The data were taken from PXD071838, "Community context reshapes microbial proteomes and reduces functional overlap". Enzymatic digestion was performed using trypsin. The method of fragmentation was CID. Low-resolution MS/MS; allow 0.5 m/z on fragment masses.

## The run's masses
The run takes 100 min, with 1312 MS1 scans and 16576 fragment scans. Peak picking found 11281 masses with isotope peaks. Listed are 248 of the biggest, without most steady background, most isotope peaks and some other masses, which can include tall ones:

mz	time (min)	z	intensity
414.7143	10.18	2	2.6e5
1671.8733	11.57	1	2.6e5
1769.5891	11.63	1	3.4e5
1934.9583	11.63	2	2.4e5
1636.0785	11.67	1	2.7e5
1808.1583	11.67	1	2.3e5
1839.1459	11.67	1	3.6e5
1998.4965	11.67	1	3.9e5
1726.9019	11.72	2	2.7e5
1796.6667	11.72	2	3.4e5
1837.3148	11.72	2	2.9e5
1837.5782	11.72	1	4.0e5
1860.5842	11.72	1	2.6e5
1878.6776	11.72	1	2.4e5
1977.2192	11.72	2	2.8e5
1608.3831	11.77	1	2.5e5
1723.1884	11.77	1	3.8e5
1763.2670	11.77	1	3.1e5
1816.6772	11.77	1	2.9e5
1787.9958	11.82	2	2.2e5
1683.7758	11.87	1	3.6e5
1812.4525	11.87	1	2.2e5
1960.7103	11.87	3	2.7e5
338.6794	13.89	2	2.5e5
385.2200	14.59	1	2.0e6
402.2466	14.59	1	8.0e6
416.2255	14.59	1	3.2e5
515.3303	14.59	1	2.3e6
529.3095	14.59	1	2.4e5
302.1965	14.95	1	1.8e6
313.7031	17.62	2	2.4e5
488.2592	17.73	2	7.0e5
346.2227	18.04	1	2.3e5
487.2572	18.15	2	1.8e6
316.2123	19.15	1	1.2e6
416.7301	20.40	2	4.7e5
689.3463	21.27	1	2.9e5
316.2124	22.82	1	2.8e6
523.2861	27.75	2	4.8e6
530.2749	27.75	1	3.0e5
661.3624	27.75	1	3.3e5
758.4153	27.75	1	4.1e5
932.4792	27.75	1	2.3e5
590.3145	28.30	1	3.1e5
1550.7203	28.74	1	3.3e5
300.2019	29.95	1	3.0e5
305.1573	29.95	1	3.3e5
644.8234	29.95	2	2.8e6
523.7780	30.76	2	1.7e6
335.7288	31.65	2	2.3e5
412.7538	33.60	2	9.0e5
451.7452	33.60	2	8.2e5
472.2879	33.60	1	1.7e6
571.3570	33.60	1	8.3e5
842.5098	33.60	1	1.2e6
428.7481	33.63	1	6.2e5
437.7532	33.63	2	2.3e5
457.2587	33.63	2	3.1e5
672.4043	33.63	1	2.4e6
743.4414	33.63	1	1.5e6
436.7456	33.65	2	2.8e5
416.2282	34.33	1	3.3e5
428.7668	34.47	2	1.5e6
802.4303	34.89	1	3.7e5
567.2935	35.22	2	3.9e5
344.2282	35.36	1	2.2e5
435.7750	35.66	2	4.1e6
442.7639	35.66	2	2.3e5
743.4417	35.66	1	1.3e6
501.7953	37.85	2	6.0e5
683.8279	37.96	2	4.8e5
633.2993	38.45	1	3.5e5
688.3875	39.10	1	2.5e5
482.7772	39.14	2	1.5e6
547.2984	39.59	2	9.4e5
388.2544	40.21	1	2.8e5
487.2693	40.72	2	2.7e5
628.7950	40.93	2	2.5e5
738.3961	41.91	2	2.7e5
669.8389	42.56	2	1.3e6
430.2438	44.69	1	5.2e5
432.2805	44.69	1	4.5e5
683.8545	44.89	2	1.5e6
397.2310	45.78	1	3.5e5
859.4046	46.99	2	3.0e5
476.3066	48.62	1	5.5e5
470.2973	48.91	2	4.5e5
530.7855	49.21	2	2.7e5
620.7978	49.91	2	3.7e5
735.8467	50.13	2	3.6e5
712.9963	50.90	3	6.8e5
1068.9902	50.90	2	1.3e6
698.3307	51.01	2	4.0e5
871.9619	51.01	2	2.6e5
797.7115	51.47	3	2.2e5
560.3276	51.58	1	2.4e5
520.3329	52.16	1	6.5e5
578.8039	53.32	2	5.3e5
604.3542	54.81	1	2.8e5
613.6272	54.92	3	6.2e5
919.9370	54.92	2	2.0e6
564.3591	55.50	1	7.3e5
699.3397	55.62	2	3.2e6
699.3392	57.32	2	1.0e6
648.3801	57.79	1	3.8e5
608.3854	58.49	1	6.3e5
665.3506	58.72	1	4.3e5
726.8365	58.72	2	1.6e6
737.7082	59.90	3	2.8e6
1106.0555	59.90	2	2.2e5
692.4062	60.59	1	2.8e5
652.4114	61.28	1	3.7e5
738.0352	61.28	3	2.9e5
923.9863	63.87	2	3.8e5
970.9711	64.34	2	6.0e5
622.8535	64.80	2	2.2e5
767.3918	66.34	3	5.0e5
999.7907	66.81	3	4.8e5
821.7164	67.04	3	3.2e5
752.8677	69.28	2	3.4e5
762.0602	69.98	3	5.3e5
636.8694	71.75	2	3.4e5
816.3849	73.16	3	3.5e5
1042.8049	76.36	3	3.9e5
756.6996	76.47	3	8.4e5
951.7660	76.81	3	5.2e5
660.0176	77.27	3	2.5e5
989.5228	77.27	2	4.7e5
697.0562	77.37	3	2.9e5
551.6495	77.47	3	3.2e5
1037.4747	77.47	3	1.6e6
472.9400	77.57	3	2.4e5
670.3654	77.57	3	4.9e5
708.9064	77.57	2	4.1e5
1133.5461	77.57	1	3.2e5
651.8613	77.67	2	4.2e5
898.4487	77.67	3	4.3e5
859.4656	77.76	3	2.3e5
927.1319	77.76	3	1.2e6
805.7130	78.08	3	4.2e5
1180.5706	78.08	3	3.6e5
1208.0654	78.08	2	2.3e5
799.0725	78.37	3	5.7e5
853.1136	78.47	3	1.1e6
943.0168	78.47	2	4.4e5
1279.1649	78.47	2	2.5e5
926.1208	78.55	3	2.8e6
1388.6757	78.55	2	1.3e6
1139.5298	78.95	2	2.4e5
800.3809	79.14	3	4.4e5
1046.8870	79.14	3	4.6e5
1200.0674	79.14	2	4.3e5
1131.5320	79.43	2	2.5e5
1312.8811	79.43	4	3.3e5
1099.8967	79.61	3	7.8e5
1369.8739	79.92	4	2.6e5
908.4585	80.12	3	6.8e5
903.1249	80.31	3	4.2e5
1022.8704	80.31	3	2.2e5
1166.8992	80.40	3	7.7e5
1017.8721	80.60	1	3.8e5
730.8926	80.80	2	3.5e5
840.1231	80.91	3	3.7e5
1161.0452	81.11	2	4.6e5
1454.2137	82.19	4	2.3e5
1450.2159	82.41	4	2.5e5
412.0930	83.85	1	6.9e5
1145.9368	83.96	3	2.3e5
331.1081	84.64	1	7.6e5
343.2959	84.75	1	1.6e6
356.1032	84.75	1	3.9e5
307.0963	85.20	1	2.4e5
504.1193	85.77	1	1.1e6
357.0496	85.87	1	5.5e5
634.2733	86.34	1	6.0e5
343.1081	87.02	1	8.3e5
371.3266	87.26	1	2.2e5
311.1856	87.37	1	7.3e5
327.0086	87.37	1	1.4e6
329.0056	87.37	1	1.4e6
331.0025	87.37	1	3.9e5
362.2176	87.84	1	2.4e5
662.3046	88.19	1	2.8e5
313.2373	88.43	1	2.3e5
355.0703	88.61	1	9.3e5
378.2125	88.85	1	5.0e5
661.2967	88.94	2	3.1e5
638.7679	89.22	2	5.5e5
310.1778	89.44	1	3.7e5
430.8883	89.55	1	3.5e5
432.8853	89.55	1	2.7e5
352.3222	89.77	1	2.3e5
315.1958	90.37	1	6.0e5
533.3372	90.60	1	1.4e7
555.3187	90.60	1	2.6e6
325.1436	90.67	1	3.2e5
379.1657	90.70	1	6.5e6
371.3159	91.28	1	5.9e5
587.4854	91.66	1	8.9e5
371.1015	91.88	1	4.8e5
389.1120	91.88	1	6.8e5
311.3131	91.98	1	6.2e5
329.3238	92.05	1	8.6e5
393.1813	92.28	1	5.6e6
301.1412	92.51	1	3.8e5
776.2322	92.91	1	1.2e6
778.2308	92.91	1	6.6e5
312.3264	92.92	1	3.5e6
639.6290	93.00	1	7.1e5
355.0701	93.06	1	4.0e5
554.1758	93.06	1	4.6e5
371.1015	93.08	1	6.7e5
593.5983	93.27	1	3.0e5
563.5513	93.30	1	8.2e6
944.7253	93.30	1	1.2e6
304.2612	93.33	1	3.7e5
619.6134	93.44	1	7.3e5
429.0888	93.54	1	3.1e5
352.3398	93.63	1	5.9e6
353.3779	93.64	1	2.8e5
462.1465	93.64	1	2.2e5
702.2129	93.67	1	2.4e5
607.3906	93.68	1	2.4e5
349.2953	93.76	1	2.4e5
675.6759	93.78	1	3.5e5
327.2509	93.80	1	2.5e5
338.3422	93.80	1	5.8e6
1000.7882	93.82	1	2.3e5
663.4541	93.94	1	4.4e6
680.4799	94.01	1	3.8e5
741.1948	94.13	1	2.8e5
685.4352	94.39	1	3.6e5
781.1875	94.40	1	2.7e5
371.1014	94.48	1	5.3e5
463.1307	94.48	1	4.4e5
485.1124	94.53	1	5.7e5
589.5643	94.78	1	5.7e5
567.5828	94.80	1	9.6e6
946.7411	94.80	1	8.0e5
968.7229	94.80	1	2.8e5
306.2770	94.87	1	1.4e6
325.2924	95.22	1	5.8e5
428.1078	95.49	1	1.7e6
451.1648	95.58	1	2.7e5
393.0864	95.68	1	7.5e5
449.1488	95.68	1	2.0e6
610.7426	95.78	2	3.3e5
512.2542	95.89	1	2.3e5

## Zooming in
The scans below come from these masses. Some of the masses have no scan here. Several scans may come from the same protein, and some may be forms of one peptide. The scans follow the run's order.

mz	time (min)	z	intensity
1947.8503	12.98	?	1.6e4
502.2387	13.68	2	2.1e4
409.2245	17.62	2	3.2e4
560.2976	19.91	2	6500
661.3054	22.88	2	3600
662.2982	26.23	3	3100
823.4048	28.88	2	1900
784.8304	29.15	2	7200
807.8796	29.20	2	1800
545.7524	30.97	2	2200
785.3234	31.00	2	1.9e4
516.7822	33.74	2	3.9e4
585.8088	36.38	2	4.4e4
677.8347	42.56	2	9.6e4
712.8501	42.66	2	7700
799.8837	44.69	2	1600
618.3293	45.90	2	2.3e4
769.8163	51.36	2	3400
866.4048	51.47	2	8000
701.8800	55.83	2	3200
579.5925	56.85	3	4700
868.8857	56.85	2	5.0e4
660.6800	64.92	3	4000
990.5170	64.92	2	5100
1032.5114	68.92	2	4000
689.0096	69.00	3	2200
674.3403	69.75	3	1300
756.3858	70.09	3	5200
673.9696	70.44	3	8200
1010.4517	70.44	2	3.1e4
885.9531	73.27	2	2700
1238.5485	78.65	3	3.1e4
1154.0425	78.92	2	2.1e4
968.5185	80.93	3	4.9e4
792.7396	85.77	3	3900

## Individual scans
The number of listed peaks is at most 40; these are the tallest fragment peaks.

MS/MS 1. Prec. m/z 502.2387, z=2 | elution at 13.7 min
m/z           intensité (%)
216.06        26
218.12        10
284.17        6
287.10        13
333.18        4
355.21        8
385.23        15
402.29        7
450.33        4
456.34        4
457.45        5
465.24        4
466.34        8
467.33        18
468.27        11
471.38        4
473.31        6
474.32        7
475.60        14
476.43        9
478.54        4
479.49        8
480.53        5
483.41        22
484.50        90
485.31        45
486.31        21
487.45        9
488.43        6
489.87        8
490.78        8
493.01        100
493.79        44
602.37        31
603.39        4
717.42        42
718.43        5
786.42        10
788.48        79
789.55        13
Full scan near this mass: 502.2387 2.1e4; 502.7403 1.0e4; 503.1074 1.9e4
Leading candidate: TNADTPADAK
Match probability: 99%
Source protein: Pyruvate, phosphate dikinase (SAMN02745229_00955, A0A1M5W8Z3, Butyrivibrio fibrisolvens)
Interpreted peaks: b2 216.06 | y2 218.12 | b3 287.10 | y3 333.18 | b4-NH3 385.23 | b4 402.29 | y5-H2O 483.41 | precursor-H2O²⁺ 493.01 | y6 602.37 | y6 13C 603.39 | y7 717.42 | y7 13C 718.43 | b8 786.42 | y8 788.48 | y8 13C 789.55

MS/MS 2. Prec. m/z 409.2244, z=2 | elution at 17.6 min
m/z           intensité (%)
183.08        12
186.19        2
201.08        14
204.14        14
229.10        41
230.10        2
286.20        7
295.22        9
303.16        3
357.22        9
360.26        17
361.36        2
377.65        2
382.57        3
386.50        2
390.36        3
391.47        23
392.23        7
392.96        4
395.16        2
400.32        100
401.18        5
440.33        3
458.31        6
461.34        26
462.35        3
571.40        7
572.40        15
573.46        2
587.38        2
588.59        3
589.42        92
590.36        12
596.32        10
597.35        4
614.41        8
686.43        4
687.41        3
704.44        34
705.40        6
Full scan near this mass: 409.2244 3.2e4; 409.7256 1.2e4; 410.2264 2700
Leading candidate: LDQTGVGK
Match probability: 99%
Source protein: Pyruvate, phosphate dikinase (SAMN02745229_00955, A0A1M5W8Z3, Butyrivibrio fibrisolvens)
Interpreted peaks: y2-H2O 186.19 | a2 201.08 | y2 204.14 | b2 229.10 | y6²⁺ 295.22 | y3 303.16 | b3 357.22 | y4 360.26 | y4 13C 361.36 | precursor-H2O²⁺ 400.32 | b4-H2O 440.33 | b4 458.31 | y5 461.34 | y5 13C 462.35 | y6-H2O 571.40 | y6-NH3 572.40 | y6-NH3 13C 573.46 | y6 589.42 | y6 13C 590.36 | b6-H2O 596.32 | b6 614.41 | y7-H2O 686.43 | y7 704.44 | y7 13C 705.40

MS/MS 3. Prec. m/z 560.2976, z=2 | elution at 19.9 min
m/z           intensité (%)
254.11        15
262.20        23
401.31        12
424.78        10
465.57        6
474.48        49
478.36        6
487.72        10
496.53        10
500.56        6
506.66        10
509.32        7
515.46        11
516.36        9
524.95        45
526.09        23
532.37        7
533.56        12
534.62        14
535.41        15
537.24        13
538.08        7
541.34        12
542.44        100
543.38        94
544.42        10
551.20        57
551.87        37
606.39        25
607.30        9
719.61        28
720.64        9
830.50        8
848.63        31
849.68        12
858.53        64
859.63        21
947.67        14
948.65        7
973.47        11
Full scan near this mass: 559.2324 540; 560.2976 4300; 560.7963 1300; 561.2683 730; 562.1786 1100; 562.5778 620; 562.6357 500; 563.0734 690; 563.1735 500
Leading candidate: ATVEITKDDK
Match probability: 98%
Source protein: Simple sugar transport system permease protein (SAMN02745229_00493, A0A1M5T6D0, Butyrivibrio fibrisolvens)
Interpreted peaks: b3-H2O 254.11 | y2 262.20 | b4 401.31 | y7²⁺ 424.78 | y8-H2O²⁺ 465.57 | y8²⁺ 474.48 | b9-H2O²⁺ 478.36 | y9²⁺ 524.95 | precursor-H2O²⁺ 551.20 | y5 606.39 | y5 13C 607.30 | y6 719.61 | y6 13C 720.64 | y7 848.63 | y7 13C 849.68 | b8 858.53 | b8 13C 859.63 | y8 947.67 | y8 13C 948.65 | b9 973.47

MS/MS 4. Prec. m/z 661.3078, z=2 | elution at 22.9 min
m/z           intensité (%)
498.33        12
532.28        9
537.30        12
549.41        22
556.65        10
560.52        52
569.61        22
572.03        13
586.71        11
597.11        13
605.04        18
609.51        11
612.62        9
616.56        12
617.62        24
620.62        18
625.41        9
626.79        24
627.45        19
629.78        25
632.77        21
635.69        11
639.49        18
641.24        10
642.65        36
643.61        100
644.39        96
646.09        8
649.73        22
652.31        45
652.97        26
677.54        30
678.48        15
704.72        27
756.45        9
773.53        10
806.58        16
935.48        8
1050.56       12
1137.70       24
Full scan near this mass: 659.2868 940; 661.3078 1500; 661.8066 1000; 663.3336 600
Leading candidate: IASDEEQNM[Oxidation]IR
Match probability: 99%
Source protein: non-specific serine/threonine protein kinase (SAMN02745229_03813, A0A1M6EYB3, Butyrivibrio fibrisolvens)
Interpreted peaks: b5-H2O 498.33 | y4 549.41 | y9-H2O²⁺ 560.52 | y9²⁺ 569.61 | y10²⁺ 605.04 | b6-H2O 627.45 | precursor-H2O²⁺ 652.31 | y5 677.54 | y5 13C 678.48 | b7-NH3 756.45 | b7 773.53 | y6 806.58 | y7 935.48 | y8 1050.56 | y9 1137.70

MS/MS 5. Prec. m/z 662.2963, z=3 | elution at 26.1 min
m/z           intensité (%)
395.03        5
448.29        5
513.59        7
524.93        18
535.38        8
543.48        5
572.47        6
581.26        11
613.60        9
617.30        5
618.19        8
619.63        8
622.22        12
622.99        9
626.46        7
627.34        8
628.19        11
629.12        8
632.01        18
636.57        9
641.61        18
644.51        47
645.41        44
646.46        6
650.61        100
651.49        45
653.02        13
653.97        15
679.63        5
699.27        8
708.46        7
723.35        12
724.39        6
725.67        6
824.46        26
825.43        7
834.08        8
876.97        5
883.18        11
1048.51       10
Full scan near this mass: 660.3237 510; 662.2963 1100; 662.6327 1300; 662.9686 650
Leading candidate: VSTKDSDEDALTTSSEN[Deamidated]GK
Match probability: 90%
Source protein: ABC-type Na+ efflux pump, permease component (SAMN02745229_03654, A0A1M6E468, Butyrivibrio fibrisolvens)
Interpreted peaks: y4 448.29 | b10²⁺ 524.93 | y5 535.38 | b11-H2O²⁺ 572.47 | b11²⁺ 581.26 | b6 618.19 | y6 622.22 | b12²⁺ 632.01 | y7 723.35 | y7 13C 724.39 | y8 824.46 | y8 13C 825.43 | b16²⁺ 834.08 | b10 1048.51

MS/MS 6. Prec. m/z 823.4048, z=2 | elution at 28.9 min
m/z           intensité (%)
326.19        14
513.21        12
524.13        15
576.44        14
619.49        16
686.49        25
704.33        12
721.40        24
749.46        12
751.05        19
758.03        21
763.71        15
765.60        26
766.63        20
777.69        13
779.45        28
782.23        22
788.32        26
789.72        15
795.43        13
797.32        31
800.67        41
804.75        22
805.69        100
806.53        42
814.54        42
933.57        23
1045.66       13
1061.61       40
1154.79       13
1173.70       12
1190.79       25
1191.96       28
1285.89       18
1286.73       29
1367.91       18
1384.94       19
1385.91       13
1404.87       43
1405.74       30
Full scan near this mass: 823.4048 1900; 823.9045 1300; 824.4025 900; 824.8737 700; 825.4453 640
Leading candidate: LQTIEQNGGETNVKD
Match probability: 99%
Source protein: Ribosomal protein L7Ae (SAMN02745229_03320, A0A1M6CD19, Butyrivibrio fibrisolvens)
Interpreted peaks: b3-NH3 326.19 | y5 576.44 | precursor-H2O²⁺ 814.54 | y9 933.57 | y10 1061.61 | b11-NH3 1154.79 | y11-NH3 1173.70 | y11 1190.79 | b12 1285.89 | y12-NH3 1286.73 | b13-NH3 1367.91 | b13 1384.94 | b13 13C 1385.91 | y13 1404.87 | y13 13C 1405.74

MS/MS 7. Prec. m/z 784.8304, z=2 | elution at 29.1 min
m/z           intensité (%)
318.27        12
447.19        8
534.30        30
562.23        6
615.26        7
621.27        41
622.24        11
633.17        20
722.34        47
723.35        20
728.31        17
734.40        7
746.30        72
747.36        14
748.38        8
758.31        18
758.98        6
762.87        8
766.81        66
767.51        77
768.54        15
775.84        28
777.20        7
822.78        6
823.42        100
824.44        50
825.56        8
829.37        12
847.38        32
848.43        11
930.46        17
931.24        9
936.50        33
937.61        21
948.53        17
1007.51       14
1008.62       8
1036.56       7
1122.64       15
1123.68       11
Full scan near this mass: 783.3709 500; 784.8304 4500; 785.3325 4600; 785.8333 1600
Leading candidate: DSDEDALTTSSENGK
Match probability: 99%
Source protein: ABC-type Na+ efflux pump, permease component (SAMN02745229_03654, A0A1M6E468, Butyrivibrio fibrisolvens)
Interpreted peaks: y3 318.27 | y5 534.30 | b5 562.23 | b6-H2O 615.26 | y6 621.27 | y6 13C 622.24 | b6 633.17 | y7 722.34 | y7 13C 723.35 | b7-H2O 728.31 | b7 746.30 | b7 13C 747.36 | precursor-H2O²⁺ 775.84 | y8 823.42 | y8 13C 824.44 | b8-H2O 829.37 | b8 847.38 | b8 13C 848.43 | b9-H2O 930.46 | y9 936.50 | y9 13C 937.61 | b9 948.53 | y10 1007.51 | y10 13C 1008.62 | y11 1122.64 | y11 13C 1123.68

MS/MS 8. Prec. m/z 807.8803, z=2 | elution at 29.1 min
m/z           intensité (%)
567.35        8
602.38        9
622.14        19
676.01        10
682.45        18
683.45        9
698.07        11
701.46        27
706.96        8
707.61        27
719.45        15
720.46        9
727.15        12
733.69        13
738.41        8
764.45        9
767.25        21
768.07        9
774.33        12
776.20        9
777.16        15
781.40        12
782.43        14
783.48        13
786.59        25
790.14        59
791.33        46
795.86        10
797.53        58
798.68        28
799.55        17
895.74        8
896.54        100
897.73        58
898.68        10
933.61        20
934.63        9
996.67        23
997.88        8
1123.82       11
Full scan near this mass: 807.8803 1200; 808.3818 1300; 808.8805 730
Leading candidate: TTSSDQVVDSM[Oxidation]STIK
Match probability: 90%
Source protein: D-alanyl-lipoteichoic acid acyltransferase DltB, MBOAT superfamily (SAMN02745229_01362, A0A1M5XVX1, Butyrivibrio fibrisolvens)
Interpreted peaks: b6-H2O 602.38 | y6 682.45 | y6 13C 683.45 | b7-H2O 701.46 | y13²⁺ 706.96 | b7 719.45 | b7 13C 720.46 | y7 797.53 | y7 13C 798.68 | y8 896.54 | y8 13C 897.73 | b9 933.61 | b9 13C 934.63 | y10 1123.82

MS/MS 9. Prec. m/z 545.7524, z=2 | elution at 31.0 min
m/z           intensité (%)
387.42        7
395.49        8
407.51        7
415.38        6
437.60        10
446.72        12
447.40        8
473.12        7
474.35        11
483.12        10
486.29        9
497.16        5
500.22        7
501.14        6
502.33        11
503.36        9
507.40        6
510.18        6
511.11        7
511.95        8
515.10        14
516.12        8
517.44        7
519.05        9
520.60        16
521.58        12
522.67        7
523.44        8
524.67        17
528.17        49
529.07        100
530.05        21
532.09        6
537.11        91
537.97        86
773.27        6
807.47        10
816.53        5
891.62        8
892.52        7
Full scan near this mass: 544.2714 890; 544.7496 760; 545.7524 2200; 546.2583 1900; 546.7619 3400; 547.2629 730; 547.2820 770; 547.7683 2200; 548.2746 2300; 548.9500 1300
Leading candidate: DGSIEDALDR
Match probability: 25%
Source protein: Endonuclease GajA/Old nuclease/RecF-like AAA domain-containing protein (CGS59_10295, A0A2A7AVT1, Faecalibacterium prausnitzii), if the peptide is right
Interpreted peaks: y4 474.35 | b5 502.33 | precursor-H2O²⁺ 537.11

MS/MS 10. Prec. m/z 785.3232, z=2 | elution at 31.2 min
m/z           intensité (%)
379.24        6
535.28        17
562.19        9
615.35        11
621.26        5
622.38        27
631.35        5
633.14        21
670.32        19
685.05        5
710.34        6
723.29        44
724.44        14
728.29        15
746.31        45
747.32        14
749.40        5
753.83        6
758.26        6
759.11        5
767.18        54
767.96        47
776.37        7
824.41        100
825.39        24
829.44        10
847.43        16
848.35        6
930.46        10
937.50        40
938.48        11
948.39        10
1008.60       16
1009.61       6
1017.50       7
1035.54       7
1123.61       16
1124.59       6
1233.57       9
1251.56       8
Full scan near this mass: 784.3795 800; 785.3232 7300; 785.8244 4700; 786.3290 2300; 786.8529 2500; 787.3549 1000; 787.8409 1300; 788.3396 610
Relative to scan 7, this peptide measures about 0.99 Da heavier. Recurring here: that scan's b5, b6, b7, b8 and b9.
Leading candidate: DSDEDALTTSSEN[Deamidated]GK
Match probability: 95%
Source protein: ABC-type Na+ efflux pump, permease component (SAMN02745229_03654, A0A1M6E468, Butyrivibrio fibrisolvens)
Interpreted peaks: y5 535.28 | b5 562.19 | b6-H2O 615.35 | y6 622.38 | b6 633.14 | y7 723.29 | y7 13C 724.44 | b7-H2O 728.29 | b7 746.31 | b7 13C 747.32 | precursor-H2O²⁺ 776.37 | y8 824.41 | y8 13C 825.39 | b8-H2O 829.44 | b8 847.43 | b8 13C 848.35 | b9-H2O 930.46 | y9 937.50 | y9 13C 938.48 | b9 948.39 | y10 1008.60 | y10 13C 1009.61 | b10-H2O 1017.50 | b10 1035.54 | y11 1123.61 | y11 13C 1124.59 | b12-H2O 1233.57 | b12 1251.56

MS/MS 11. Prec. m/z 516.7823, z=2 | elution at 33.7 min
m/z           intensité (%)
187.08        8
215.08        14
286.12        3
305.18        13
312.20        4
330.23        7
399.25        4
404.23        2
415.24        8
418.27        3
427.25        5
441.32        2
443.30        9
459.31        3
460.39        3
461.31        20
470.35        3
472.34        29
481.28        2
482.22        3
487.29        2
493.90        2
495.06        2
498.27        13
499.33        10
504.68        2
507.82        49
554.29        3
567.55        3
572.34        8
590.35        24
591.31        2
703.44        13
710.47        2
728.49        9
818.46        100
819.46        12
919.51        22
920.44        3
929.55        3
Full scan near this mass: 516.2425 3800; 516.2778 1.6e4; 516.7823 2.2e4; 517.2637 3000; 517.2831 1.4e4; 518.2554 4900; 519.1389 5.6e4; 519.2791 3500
Leading candidate: ITDLEGVSAK
Match probability: 99%
Source protein: ABC-type Na+ efflux pump, permease component (SAMN02745229_03654, A0A1M6E468, Butyrivibrio fibrisolvens)
Interpreted peaks: a2 187.08 | b2 215.08 | y3 305.18 | b3-H2O 312.20 | b3 330.23 | y4 404.23 | a4 415.24 | b4 443.30 | y9²⁺ 460.39 | y5 461.31 | precursor-H2O²⁺ 507.82 | b5-H2O 554.29 | y6 590.35 | y6 13C 591.31 | y7 703.44 | b7-H2O 710.47 | b7 728.49 | y8 818.46 | y8 13C 819.46 | y9 919.51 | y9 13C 920.44

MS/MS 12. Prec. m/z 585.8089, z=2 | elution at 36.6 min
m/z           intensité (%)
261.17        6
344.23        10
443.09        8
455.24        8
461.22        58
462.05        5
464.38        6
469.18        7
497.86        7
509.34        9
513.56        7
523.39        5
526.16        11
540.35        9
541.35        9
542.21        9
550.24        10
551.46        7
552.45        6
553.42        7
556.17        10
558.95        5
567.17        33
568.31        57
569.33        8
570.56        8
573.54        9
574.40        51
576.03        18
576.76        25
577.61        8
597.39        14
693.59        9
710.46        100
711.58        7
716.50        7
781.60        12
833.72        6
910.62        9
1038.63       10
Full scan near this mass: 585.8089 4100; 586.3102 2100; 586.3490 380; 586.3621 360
Leading candidate: LAAAQAAIAEQN
Match probability: 99%
Source protein: Pyruvate, phosphate dikinase (SAMN02745229_00955, A0A1M5W8Z3, Butyrivibrio fibrisolvens)
Interpreted peaks: y2 261.17 | y4-H2O 443.09 | b5 455.24 | y4 461.22 | y4 13C 462.05 | b6-NH3 509.34 | b6 526.16 | y5-H2O 556.17 | y5 574.40 | precursor-H2O²⁺ 576.76 | b7 597.39 | b8-NH3 693.59 | b8 710.46 | b8 13C 711.58 | y7 716.50 | b9 781.60 | b10 910.62 | b11 1038.63

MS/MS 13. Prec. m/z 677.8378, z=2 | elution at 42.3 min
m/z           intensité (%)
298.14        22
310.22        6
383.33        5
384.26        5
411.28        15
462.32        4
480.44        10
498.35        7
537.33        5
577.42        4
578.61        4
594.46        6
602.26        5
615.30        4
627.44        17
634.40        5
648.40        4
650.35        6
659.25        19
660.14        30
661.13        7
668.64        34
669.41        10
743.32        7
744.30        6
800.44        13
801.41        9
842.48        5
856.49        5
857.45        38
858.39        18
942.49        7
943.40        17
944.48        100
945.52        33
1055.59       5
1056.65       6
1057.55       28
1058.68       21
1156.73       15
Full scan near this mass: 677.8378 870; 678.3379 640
Leading candidate: no reliable match

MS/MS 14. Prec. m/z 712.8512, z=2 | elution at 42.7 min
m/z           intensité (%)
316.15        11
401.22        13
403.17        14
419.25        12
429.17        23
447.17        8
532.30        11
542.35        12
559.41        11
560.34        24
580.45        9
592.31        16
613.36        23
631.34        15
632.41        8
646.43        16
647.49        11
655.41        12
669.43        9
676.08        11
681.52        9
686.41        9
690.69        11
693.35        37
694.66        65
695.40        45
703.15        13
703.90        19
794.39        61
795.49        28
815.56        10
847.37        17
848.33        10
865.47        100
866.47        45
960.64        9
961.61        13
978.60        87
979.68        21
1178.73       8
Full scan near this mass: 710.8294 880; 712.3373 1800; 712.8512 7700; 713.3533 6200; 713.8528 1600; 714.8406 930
Leading candidate: MDSILATTNTETK
Match probability: 99%
Source protein: TraX protein (SAMN02745229_00449, A0A1M5SZR5, Butyrivibrio fibrisolvens)
Interpreted peaks: b3-H2O 316.15 | a4 419.25 | b4-H2O 429.17 | b4 447.17 | a5 532.30 | b5-H2O 542.35 | b5 560.34 | y5 592.31 | b6-H2O 613.36 | b6 631.34 | b6 13C 632.41 | y6 693.35 | precursor-H2O²⁺ 703.90 | y7 794.39 | y7 13C 795.49 | y8 865.47 | y8 13C 866.47 | y9 978.60 | y9 13C 979.68 | y11 1178.73

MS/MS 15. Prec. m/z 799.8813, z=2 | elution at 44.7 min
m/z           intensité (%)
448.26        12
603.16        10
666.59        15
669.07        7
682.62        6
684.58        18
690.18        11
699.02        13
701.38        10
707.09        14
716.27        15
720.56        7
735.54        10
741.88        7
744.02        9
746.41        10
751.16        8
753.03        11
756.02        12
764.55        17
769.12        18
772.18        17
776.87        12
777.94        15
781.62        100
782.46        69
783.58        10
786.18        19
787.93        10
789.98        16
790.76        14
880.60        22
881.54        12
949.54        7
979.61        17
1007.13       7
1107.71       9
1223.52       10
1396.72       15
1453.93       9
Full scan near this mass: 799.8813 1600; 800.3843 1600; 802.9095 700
Against scan 8, this peptide measures about 16.00 Da lighter. Shifted by that mass, divided by the ion's charge: scan 8's y6 to 666.59, y7 to 781.62, y8 to 880.60, y10 to 1107.71, y13²⁺ to 699.02.
Leading candidate: TTSSDQVVDSMSTIK
Match probability: 99%
Source protein: D-alanyl-lipoteichoic acid acyltransferase DltB, MBOAT superfamily (SAMN02745229_01362, A0A1M5XVX1, Butyrivibrio fibrisolvens)
Interpreted peaks: y4 448.26 | b6-NH3 or y11-H2O²⁺ 603.16 | y6 666.59 | y13-H2O²⁺ 690.18 | y13²⁺ 699.02 | b7-H2O 701.38 | y7-NH3 764.55 | y7 781.62 | y8 880.60 | y8 13C 881.54 | y9 979.61 | y10 1107.71 | y13 1396.72

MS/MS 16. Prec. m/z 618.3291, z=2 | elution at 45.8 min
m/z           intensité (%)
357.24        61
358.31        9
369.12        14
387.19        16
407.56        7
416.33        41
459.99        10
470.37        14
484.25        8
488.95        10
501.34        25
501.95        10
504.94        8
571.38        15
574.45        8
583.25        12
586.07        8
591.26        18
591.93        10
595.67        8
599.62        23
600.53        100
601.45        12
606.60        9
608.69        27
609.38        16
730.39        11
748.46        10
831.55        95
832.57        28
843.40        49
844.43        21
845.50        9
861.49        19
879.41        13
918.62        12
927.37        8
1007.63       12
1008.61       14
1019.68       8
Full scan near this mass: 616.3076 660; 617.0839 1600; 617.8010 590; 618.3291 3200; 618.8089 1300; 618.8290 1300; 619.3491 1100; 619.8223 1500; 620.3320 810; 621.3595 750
Leading candidate: ESTSPYTIPIK
Match probability: 99%
Source protein: Simple sugar transport system permease protein (SAMN02745229_00493, A0A1M5T6D0, Butyrivibrio fibrisolvens)
Interpreted peaks: y3 357.24 | y3 13C 358.31 | b4-H2O 387.19 | y7²⁺ 416.33 | y8²⁺ 459.99 | y4 470.37 | b5-H2O 484.25 | y5 571.38 | precursor-H2O²⁺ 609.38 | y7 831.55 | y7 13C 832.57 | b8-H2O 861.49 | b8 879.41 | y8 918.62 | y9 1019.68

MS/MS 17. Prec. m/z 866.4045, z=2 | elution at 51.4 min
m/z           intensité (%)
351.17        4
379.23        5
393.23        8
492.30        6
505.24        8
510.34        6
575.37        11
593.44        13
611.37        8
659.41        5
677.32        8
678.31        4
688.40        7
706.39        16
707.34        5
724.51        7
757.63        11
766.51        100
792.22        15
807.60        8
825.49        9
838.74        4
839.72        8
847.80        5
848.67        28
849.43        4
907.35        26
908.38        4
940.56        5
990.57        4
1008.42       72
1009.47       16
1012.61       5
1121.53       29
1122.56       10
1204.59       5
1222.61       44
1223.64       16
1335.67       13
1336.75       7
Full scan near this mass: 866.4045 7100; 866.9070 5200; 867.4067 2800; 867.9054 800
Leading candidate: EAPVLTITDDGDGDSAR
Match probability: 99%
Source protein: Multiple sugar transport system substrate-binding protein (SAMN02745229_00753, A0A1M5UV39, Butyrivibrio fibrisolvens)
Interpreted peaks: b4-H2O 379.23 | b5-H2O 492.30 | y5 505.24 | b5 510.34 | b6-H2O 593.44 | b6 611.37 | y7 677.32 | y7 13C 678.31 | b7-H2O 706.39 | b7-H2O 13C 707.34 | b7 724.51 | y15-H2O²⁺ 757.63 | y15²⁺ 766.51 | y8 792.22 | b8-H2O 807.60 | b8 825.49 | y9 907.35 | y9 13C 908.38 | b9 940.56 | y10 1008.42 | y10 13C 1009.47 | y11 1121.53 | y11 13C 1122.56 | y12-H2O 1204.59 | y12 1222.61 | y12 13C 1223.64 | y13 1335.67 | y13 13C 1336.75

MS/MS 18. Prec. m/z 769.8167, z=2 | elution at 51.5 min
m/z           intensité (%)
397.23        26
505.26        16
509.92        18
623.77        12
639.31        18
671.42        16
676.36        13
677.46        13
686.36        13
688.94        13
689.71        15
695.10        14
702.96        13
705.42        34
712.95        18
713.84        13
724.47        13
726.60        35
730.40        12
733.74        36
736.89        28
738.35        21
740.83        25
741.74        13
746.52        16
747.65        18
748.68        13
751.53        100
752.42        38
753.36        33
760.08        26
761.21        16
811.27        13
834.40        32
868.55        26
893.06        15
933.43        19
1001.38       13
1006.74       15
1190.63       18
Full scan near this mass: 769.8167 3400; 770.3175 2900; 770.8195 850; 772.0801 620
Leading candidate: unknown

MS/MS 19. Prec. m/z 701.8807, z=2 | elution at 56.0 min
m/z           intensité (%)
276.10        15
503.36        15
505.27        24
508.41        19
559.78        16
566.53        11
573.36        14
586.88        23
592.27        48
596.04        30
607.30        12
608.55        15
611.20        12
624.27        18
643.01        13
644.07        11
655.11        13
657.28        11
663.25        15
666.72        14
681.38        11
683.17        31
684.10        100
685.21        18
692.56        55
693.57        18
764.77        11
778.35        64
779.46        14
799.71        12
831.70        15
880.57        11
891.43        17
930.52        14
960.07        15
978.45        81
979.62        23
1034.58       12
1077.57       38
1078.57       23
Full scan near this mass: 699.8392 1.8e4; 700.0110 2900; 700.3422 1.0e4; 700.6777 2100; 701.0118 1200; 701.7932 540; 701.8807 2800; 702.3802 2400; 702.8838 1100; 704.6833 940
Leading candidate: LVIVSLDASDNTR
Match probability: 99%
Source protein: Ribosomal protein L7Ae (SAMN02745229_03320, A0A1M6CD19, Butyrivibrio fibrisolvens)
Interpreted peaks: y2 276.10 | y4 505.27 | y5 592.27 | y11²⁺ 596.04 | y6 663.25 | precursor-H2O²⁺ 692.56 | y7 778.35 | y7 13C 779.46 | b9-H2O 880.57 | y8 891.43 | y9 978.45 | y9 13C 979.62 | y10 1077.57 | y10 13C 1078.57

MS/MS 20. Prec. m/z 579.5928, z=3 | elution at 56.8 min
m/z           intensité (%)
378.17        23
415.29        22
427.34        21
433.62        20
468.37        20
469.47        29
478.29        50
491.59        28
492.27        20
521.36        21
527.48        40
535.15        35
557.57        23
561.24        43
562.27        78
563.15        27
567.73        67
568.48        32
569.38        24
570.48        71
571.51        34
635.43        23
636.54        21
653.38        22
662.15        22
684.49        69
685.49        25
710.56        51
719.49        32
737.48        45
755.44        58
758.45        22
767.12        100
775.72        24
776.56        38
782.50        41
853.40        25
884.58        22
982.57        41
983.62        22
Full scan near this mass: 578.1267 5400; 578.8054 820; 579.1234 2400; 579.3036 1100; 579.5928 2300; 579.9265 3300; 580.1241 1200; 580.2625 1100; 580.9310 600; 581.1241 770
Leading candidate: ADIDYGFAEADTTYGK
Match probability: 99%
Source protein: Small ribosomal subunit protein uS3 (rpsC, A0A1M5ZS69, Butyrivibrio fibrisolvens)
Interpreted peaks: b4 415.29 | b8²⁺ 427.34 | y4 468.37 | y9-H2O²⁺ 469.47 | y9²⁺ 478.29 | b10²⁺ 527.48 | b6 or b12²⁺ 635.43 | y12²⁺ 662.15 | y6 684.49 | y6 13C 685.49 | y13²⁺ 719.49 | y7 755.44 | b14-H2O²⁺ 758.45 | b7 782.50 | b8 853.40 | y8 884.58 | b9 982.57 | b9 13C 983.62

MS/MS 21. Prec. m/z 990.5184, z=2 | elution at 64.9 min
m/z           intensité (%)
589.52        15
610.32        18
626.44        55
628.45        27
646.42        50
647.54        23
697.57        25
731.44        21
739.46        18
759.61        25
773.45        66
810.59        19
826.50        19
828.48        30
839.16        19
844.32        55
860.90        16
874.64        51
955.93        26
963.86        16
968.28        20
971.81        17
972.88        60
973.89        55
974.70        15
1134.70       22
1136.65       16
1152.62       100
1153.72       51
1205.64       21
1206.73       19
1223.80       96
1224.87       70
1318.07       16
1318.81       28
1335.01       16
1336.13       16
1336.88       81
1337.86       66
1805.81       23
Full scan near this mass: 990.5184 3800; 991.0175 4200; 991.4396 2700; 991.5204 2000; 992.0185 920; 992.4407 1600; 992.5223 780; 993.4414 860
Leading candidate: AITSATVIAYDDLGTEAIR
Match probability: 90%
Source protein: Fumarate hydratase subunit beta (SAMN02745229_02478, A0A1M5ZNR8, Butyrivibrio fibrisolvens)
Interpreted peaks: y5 589.52 | b7-H2O 626.44 | y6-H2O 628.45 | y6 646.42 | y6 13C 647.54 | b8-H2O 739.46 | y7 759.61 | b9-H2O 810.59 | b9 828.48 | y16-H2O²⁺ 839.16 | y8 874.64 | y10-H2O 1134.70 | y10 1152.62 | y10 13C 1153.72 | y11-H2O 1205.64 | y11-H2O 13C 1206.73 | y11 1223.80 | y11 13C 1224.87 | y12-H2O 1318.81 | b13 1335.01 | b13 13C 1336.13 | y12 1336.88 | y12 13C 1337.86 | b18 1805.81

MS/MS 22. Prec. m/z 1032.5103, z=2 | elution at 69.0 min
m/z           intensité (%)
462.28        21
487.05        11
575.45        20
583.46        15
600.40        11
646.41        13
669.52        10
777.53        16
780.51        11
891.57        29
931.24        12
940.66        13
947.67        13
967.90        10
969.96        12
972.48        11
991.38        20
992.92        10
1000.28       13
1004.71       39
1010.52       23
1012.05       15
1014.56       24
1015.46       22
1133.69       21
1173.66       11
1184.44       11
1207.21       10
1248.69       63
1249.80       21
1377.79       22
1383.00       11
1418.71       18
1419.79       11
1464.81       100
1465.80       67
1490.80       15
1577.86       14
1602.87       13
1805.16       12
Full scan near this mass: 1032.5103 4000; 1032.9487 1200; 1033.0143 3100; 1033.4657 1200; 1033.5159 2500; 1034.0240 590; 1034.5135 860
Leading candidate: IASTNISEDELNMAISDIK
Match probability: 99%
Source protein: ABC-type Na+ efflux pump, permease component (SAMN02745229_03654, A0A1M6E468, Butyrivibrio fibrisolvens)
Interpreted peaks: y4 462.28 | y5 575.45 | b6-NH3 583.46 | b6 600.40 | y6 646.41 | b7-H2O 669.52 | y7 777.53 | y14-H2O²⁺ 780.51 | y8 891.57 | y17²⁺ 940.66 | y9 1004.71 | y10 1133.69 | b11 1173.66 | y11 1248.69 | y11 13C 1249.80 | y12 1377.79 | b13 1418.71 | b13 13C 1419.79 | y13 1464.81 | y13 13C 1465.80 | y14 1577.86 | b15 1602.87

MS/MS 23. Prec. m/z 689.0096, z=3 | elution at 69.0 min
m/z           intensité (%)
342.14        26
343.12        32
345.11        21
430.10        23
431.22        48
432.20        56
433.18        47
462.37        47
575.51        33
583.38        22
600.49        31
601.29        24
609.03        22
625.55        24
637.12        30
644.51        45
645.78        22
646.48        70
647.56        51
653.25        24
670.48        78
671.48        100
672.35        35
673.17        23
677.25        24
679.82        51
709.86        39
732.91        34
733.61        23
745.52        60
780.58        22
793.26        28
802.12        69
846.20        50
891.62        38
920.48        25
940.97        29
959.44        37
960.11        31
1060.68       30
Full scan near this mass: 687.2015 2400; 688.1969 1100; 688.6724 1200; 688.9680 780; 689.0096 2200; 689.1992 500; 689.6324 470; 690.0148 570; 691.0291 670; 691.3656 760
Leading candidate: IASTNISEDELNMAISDIK as its M+1 isotope
Match probability: 90%
Source protein: ABC-type Na+ efflux pump, permease component (SAMN02745229_03654, A0A1M6E468, Butyrivibrio fibrisolvens)
Interpreted peaks: y4 462.37 | y5 575.51 | b6-NH3 583.38 | b6 600.49 | b12²⁺ 644.51 | y6 646.48 | b7-NH3 670.48 | b13²⁺ 709.86 | y13²⁺ 732.91 | b14²⁺ 745.52 | y14-H2O²⁺ 780.58 | b15-H2O²⁺ 793.26 | b15²⁺ 802.12 | y8 891.62 | b18²⁺ 959.44 | b10 1060.68

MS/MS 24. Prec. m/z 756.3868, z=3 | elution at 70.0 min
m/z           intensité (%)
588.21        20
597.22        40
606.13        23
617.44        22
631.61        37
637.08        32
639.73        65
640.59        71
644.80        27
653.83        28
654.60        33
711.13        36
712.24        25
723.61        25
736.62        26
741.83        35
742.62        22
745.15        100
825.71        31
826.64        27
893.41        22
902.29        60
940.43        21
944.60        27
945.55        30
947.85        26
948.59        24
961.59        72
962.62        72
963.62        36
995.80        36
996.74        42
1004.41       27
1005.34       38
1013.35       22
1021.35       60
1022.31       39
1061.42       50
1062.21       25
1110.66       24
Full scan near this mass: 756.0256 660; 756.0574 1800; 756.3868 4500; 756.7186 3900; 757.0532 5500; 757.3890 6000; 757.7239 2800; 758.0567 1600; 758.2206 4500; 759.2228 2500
Leading candidate: DEKDFNPLSFTLDDKELIK
Match probability: 50%
Source protein: Uncharacterized conserved protein, contains ParB-like and HNH nuclease domains (SAMN05216462_1456, A0A1H4B121, Xylanibacter ruminicola), if the peptide is right
Interpreted peaks: b10²⁺ 597.22 | b16²⁺ or y16²⁺ 947.85 | b17²⁺ 1004.41 | b18²⁺ 1061.42

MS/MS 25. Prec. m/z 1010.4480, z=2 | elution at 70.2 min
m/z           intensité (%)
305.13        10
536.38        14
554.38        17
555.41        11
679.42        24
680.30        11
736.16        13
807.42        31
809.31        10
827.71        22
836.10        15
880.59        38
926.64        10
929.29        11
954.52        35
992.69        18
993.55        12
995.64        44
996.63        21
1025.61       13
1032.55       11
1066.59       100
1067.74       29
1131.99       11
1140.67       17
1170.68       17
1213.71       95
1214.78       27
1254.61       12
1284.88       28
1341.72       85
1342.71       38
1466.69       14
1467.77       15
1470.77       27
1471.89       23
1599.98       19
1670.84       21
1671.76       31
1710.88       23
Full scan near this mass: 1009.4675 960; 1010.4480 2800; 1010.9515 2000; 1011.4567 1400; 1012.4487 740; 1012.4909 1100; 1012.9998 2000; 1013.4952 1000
Leading candidate: WYAEEGAFADNLVEDYK
Match probability: 99%
Source protein: Small ribosomal subunit protein uS3 (rpsC, A0A1M5ZS69, Butyrivibrio fibrisolvens)
Interpreted peaks: y4-H2O 536.38 | y4 554.38 | b5 679.42 | b5 13C 680.30 | y13²⁺ 736.16 | b7 807.42 | y15²⁺ 836.10 | y7 880.59 | b8 954.52 | y8 995.64 | y8 13C 996.63 | b9 1025.61 | y9 1066.59 | y9 13C 1067.74 | b10 1140.67 | y10 1213.71 | y10 13C 1214.78 | b11 1254.61 | y11 1284.88 | y12 1341.72 | y12 13C 1342.71 | b13 1466.69 | b13 13C 1467.77 | y13 1470.77 | y13 13C 1471.89 | y14 1599.98 | y15 1670.84 | b15 1710.88

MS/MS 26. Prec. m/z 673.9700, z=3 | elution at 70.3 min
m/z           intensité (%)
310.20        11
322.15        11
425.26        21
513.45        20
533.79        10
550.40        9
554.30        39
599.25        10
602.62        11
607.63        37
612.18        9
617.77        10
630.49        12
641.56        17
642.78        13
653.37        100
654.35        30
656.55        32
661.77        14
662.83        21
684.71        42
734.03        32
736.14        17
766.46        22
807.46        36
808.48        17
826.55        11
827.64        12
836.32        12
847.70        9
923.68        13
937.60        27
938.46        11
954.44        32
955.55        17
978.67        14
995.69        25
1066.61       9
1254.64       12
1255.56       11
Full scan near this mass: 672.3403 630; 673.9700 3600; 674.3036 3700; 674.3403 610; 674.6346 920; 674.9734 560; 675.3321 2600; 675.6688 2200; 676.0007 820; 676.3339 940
Same neutral mass as scan 25, in a different charge state and at about the same time. The peaks in common include scan 25's b7, b8, b11, y4, y9, y13²⁺ and y15²⁺.
Leading candidate: WYAEEGAFADNLVEDYK
Match probability: 99%
Source protein: Small ribosomal subunit protein uS3 (rpsC, A0A1M5ZS69, Butyrivibrio fibrisolvens)
Interpreted peaks: y2 310.20 | a2 322.15 | y3 425.26 | b9²⁺ 513.45 | y9²⁺ 533.79 | b4 550.40 | y4 554.30 | y10²⁺ 607.63 | y5 653.37 | y5 13C 654.35 | b12²⁺ 684.71 | b13²⁺ 734.03 | y13²⁺ 736.14 | y6 766.46 | b7 807.46 | b7 13C 808.48 | y15²⁺ 836.32 | b16²⁺ 937.60 | b8 954.44 | b8 13C 955.55 | y9 1066.61 | b11 1254.64 | b11 13C 1255.56

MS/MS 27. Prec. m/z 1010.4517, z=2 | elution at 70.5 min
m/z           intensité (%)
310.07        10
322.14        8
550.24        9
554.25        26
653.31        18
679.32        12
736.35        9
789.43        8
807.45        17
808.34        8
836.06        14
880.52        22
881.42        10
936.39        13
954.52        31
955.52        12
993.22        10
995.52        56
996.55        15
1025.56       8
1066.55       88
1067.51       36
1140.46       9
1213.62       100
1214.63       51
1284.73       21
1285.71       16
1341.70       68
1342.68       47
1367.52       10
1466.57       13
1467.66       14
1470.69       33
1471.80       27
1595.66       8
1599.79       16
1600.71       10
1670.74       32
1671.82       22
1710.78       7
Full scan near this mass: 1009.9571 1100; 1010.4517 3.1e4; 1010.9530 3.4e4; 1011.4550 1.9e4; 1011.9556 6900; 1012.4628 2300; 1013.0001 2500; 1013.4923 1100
The same neutral mass as scan 26, in a different charge state and at about the same time. Recurring here: scan 26's b4, b7, b8, y2, y4, y5, y9 and y15²⁺.
Leading candidate: WYAEEGAFADNLVEDYK
Match probability: 99%
Source protein: Small ribosomal subunit protein uS3 (rpsC, A0A1M5ZS69, Butyrivibrio fibrisolvens)
Interpreted peaks: y2 310.07 | a2 322.14 | b4 550.24 | y4 554.25 | y5 653.31 | b5 679.32 | b6 736.35 | b7-H2O 789.43 | b7 807.45 | b7 13C 808.34 | y15²⁺ 836.06 | y7 880.52 | y7 13C 881.42 | b8-H2O 936.39 | b8 954.52 | b8 13C 955.52 | y8 995.52 | y8 13C 996.55 | b9 1025.56 | y9 1066.55 | y9 13C 1067.51 | b10 1140.46 | y10 1213.62 | y10 13C 1214.63 | y11 1284.73 | y11 13C 1285.71 | y12 1341.70 | y12 13C 1342.68 | b12 1367.52 | b13 1466.57 | b13 13C 1467.66 | y13 1470.69 | y13 13C 1471.80 | b14 1595.66 | y14 1599.79 | y14 13C 1600.71 | y15 1670.74 | y15 13C 1671.82 | b15 1710.78

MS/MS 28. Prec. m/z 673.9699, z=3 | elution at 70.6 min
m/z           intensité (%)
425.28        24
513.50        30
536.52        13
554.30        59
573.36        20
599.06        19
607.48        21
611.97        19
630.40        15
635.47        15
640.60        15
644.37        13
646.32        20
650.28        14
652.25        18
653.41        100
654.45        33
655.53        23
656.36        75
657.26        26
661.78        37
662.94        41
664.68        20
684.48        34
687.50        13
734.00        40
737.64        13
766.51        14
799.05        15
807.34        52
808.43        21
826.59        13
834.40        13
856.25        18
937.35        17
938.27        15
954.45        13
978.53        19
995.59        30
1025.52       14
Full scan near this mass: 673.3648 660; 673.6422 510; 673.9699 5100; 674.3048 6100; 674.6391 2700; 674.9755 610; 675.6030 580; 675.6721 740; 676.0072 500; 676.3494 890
The same precursor as scan 26 and at about the same time. Shared peaks include scan 26's b9²⁺, b12²⁺, b13²⁺, y3, y4, y5, y6 and y10²⁺.
Leading candidate: WYAEEGAFADNLVEDYK
Match probability: 90%
Source protein: Small ribosomal subunit protein uS3 (rpsC, A0A1M5ZS69, Butyrivibrio fibrisolvens)
Interpreted peaks: y3 425.28 | b9²⁺ 513.50 | y4 554.30 | y10²⁺ 607.48 | y5 653.41 | y5 13C 654.45 | b12²⁺ 684.48 | b13²⁺ 734.00 | y6 766.51 | b7 807.34 | b7 13C 808.43 | b15²⁺ 856.25 | b8 954.45 | y8-NH3 978.53 | y8 995.59 | b9 1025.52

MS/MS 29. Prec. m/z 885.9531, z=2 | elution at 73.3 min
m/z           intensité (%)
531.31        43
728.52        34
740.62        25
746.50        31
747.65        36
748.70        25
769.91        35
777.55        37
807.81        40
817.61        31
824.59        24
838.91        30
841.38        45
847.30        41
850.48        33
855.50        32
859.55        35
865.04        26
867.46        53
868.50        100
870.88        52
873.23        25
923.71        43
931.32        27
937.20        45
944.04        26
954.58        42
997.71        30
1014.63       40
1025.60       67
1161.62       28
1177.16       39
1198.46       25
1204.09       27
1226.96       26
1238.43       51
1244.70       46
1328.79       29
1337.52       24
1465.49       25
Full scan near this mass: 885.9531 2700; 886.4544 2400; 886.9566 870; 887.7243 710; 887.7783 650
Leading candidate: DAQLVAENIASQLENR
Match probability: 90%
Source protein: Small ribosomal subunit protein uS3 (rpsC, A0A1M5ZS69, Butyrivibrio fibrisolvens)
Interpreted peaks: y4 531.31 | y6 746.50 | y7 817.61 | b8-NH3 824.59 | b8 841.38 | b9 954.58 | b10 1025.60 | y11 1244.70

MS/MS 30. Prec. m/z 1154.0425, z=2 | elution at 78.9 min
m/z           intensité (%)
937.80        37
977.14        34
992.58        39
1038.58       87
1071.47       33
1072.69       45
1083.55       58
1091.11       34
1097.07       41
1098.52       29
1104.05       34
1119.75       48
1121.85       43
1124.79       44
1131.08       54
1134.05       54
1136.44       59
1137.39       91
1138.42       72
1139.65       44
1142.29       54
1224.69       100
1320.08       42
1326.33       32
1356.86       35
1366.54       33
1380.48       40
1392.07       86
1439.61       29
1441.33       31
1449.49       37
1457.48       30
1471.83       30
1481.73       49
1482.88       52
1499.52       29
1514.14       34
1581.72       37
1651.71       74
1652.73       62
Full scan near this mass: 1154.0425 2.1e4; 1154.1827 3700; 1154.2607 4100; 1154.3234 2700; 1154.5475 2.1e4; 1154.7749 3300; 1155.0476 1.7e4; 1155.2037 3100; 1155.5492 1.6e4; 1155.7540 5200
Leading candidate: AWLDAVGIDAASVTDFDSYYK
Match probability: 90%
Source protein: Multiple sugar transport system substrate-binding protein (SAMN02745229_00753, A0A1M5UV39, Butyrivibrio fibrisolvens)
Interpreted peaks: y8 1038.58 | b11 1083.55 | y9 1137.39 | y9 13C 1138.42 | y10 1224.69 | y12 1366.54 | y13 1481.73 | y13 13C 1482.88 | y15 1651.71 | y15 13C 1652.73

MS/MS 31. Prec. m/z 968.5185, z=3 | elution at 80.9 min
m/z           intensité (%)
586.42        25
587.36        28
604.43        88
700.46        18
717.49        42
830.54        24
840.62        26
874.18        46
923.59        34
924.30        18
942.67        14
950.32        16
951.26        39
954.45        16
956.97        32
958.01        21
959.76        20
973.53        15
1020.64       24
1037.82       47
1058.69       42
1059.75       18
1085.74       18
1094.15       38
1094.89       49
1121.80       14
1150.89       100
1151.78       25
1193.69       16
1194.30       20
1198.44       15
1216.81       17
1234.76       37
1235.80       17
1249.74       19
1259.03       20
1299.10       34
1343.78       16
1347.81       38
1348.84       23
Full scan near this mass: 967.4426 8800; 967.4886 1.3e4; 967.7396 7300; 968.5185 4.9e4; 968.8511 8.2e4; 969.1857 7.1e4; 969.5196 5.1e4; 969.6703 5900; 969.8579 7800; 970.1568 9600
Leading candidate: LSSLVNQDYTIIGGVDAVVEILNTVDR
Match probability: 90%
Source protein: Flagellar motor switch protein FliG (SAMN02745229_01725, A0A1M5YU58, Butyrivibrio fibrisolvens)
Interpreted peaks: y5-H2O or a6 586.42 | y5-NH3 587.36 | y5 604.43 | y6-NH3 700.46 | y6 717.49 | y7 830.54 | b17²⁺ 874.18 | b18²⁺ 923.59 | y18²⁺ 942.67 | y8 959.76 | b9 1020.64 | b20²⁺ 1037.82 | y9 1058.69 | y9 13C 1059.75 | b21²⁺ 1094.15 | b22²⁺ 1150.89 | y22-H2O²⁺ 1193.69 | b11-H2O 1216.81 | b11 1234.76 | b11 13C 1235.80 | y12 1343.78 | b12 1347.81 | b12 13C 1348.84

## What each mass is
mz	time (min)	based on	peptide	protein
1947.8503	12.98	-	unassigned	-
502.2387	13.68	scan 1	TNADTPADAK	Pyruvate, phosphate dikinase (A0A1M5W8Z3)
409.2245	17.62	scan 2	LDQTGVGK	Pyruvate, phosphate dikinase (A0A1M5W8Z3)
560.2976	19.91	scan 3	ATVEITKDDK	Simple sugar transport system permease protein (A0A1M5T6D0)
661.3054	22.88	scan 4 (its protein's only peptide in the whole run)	IASDEEQNM[Oxidation]IR	non-specific serine/threonine protein kinase (A0A1M6EYB3) (rests on one peptide)
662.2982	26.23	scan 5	VSTKDSDEDALTTSSEN[Deamidated]GK	ABC-type Na+ efflux pump, permease component (A0A1M6E468)
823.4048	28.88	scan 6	LQTIEQNGGETNVKD	Ribosomal protein L7Ae (A0A1M6CD19)
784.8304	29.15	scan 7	DSDEDALTTSSENGK	ABC-type Na+ efflux pump, permease component (A0A1M6E468)
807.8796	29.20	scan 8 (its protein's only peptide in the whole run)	TTSSDQVVDSM[Oxidation]STIK	D-alanyl-lipoteichoic acid acyltransferase DltB, MBOAT superfamily (A0A1M5XVX1) (rests on one peptide)
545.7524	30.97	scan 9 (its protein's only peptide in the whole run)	DGSIEDALDR (only a guess)	Endonuclease GajA/Old nuclease/RecF-like AAA domain-containing protein (A0A2A7AVT1), if the peptide is right (rests on one peptide)
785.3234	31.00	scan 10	DSDEDALTTSSEN[Deamidated]GK	ABC-type Na+ efflux pump, permease component (A0A1M6E468)
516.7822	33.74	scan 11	ITDLEGVSAK	ABC-type Na+ efflux pump, permease component (A0A1M6E468)
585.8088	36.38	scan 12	LAAAQAAIAEQN	Pyruvate, phosphate dikinase (A0A1M5W8Z3)
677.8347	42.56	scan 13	unassigned	-
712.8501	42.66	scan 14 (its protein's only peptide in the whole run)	MDSILATTNTETK	TraX protein (A0A1M5SZR5) (rests on one peptide)
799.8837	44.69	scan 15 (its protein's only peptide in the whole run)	TTSSDQVVDSMSTIK	D-alanyl-lipoteichoic acid acyltransferase DltB, MBOAT superfamily (A0A1M5XVX1) (rests on one peptide)
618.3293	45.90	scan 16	ESTSPYTIPIK	Simple sugar transport system permease protein (A0A1M5T6D0)
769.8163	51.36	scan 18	unassigned	-
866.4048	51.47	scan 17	EAPVLTITDDGDGDSAR	Multiple sugar transport system substrate-binding protein (A0A1M5UV39)
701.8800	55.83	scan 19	LVIVSLDASDNTR	Ribosomal protein L7Ae (A0A1M6CD19)
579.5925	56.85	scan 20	ADIDYGFAEADTTYGK	rpsC
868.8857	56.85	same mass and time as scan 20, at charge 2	ADIDYGFAEADTTYGK	rpsC
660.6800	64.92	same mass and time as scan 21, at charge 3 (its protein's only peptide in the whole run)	AITSATVIAYDDLGTEAIR	Fumarate hydratase subunit beta (A0A1M5ZNR8) (rests on one peptide)
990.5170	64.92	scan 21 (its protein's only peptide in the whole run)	AITSATVIAYDDLGTEAIR	Fumarate hydratase subunit beta (A0A1M5ZNR8) (rests on one peptide)
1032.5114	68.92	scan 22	IASTNISEDELNMAISDIK	ABC-type Na+ efflux pump, permease component (A0A1M6E468)
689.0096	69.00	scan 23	IASTNISEDELNMAISDIK as its M+1 isotope	ABC-type Na+ efflux pump, permease component (A0A1M6E468)
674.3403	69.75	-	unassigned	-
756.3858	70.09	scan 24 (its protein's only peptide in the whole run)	DEKDFNPLSFTLDDKELIK (uncertain)	Uncharacterized conserved protein, contains ParB-like and HNH nuclease domains (A0A1H4B121), if the peptide is right (rests on one peptide)
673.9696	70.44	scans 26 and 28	WYAEEGAFADNLVEDYK	rpsC
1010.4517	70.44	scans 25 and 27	WYAEEGAFADNLVEDYK	rpsC
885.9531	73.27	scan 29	DAQLVAENIASQLENR	rpsC
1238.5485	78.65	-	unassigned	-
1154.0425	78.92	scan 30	AWLDAVGIDAASVTDFDSYYK	Multiple sugar transport system substrate-binding protein (A0A1M5UV39)
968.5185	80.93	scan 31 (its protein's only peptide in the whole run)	LSSLVNQDYTIIGGVDAVVEILNTVDR	Flagellar motor switch protein FliG (A0A1M5YU58) (rests on one peptide)
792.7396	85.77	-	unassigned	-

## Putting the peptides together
- Scans 1, 2 and 12: 3 peptides of Pyruvate, phosphate dikinase (SAMN02745229_00955, A0A1M5W8Z3, Butyrivibrio fibrisolvens). These scans cover residues 541-550, 807-814 and 868-879 of its 879 residues.
- Scans 3 and 16: 2 peptides of Simple sugar transport system permease protein (SAMN02745229_00493, A0A1M5T6D0, Butyrivibrio fibrisolvens). These scans cover residues 171-181 and 368-377 of its 385 residues.
- Scans 5, 7, 10, 11, 22 and 23: 4 peptides of ABC-type Na+ efflux pump, permease component (SAMN02745229_03654, A0A1M6E468, Butyrivibrio fibrisolvens). These scans cover residues 87-96, 157-175 and 444-462 of its 776 residues.
- Scans 6 and 19: 2 peptides of Ribosomal protein L7Ae (SAMN02745229_03320, A0A1M6CD19, Butyrivibrio fibrisolvens). These scans cover residues 39-51 and 101-115 of its 115 residues.
- Scans 17 and 30: 2 peptides of Multiple sugar transport system substrate-binding protein (SAMN02745229_00753, A0A1M5UV39, Butyrivibrio fibrisolvens). These scans cover residues 189-209 and 363-379 of its 547 residues.
- Scans 20, 25, 26, 27, 28 and 29: 3 peptides of Small ribosomal subunit protein uS3 (rpsC, A0A1M5ZS69, Butyrivibrio fibrisolvens). These scans cover residues 22-38, 112-127 and 180-195 of its 224 residues.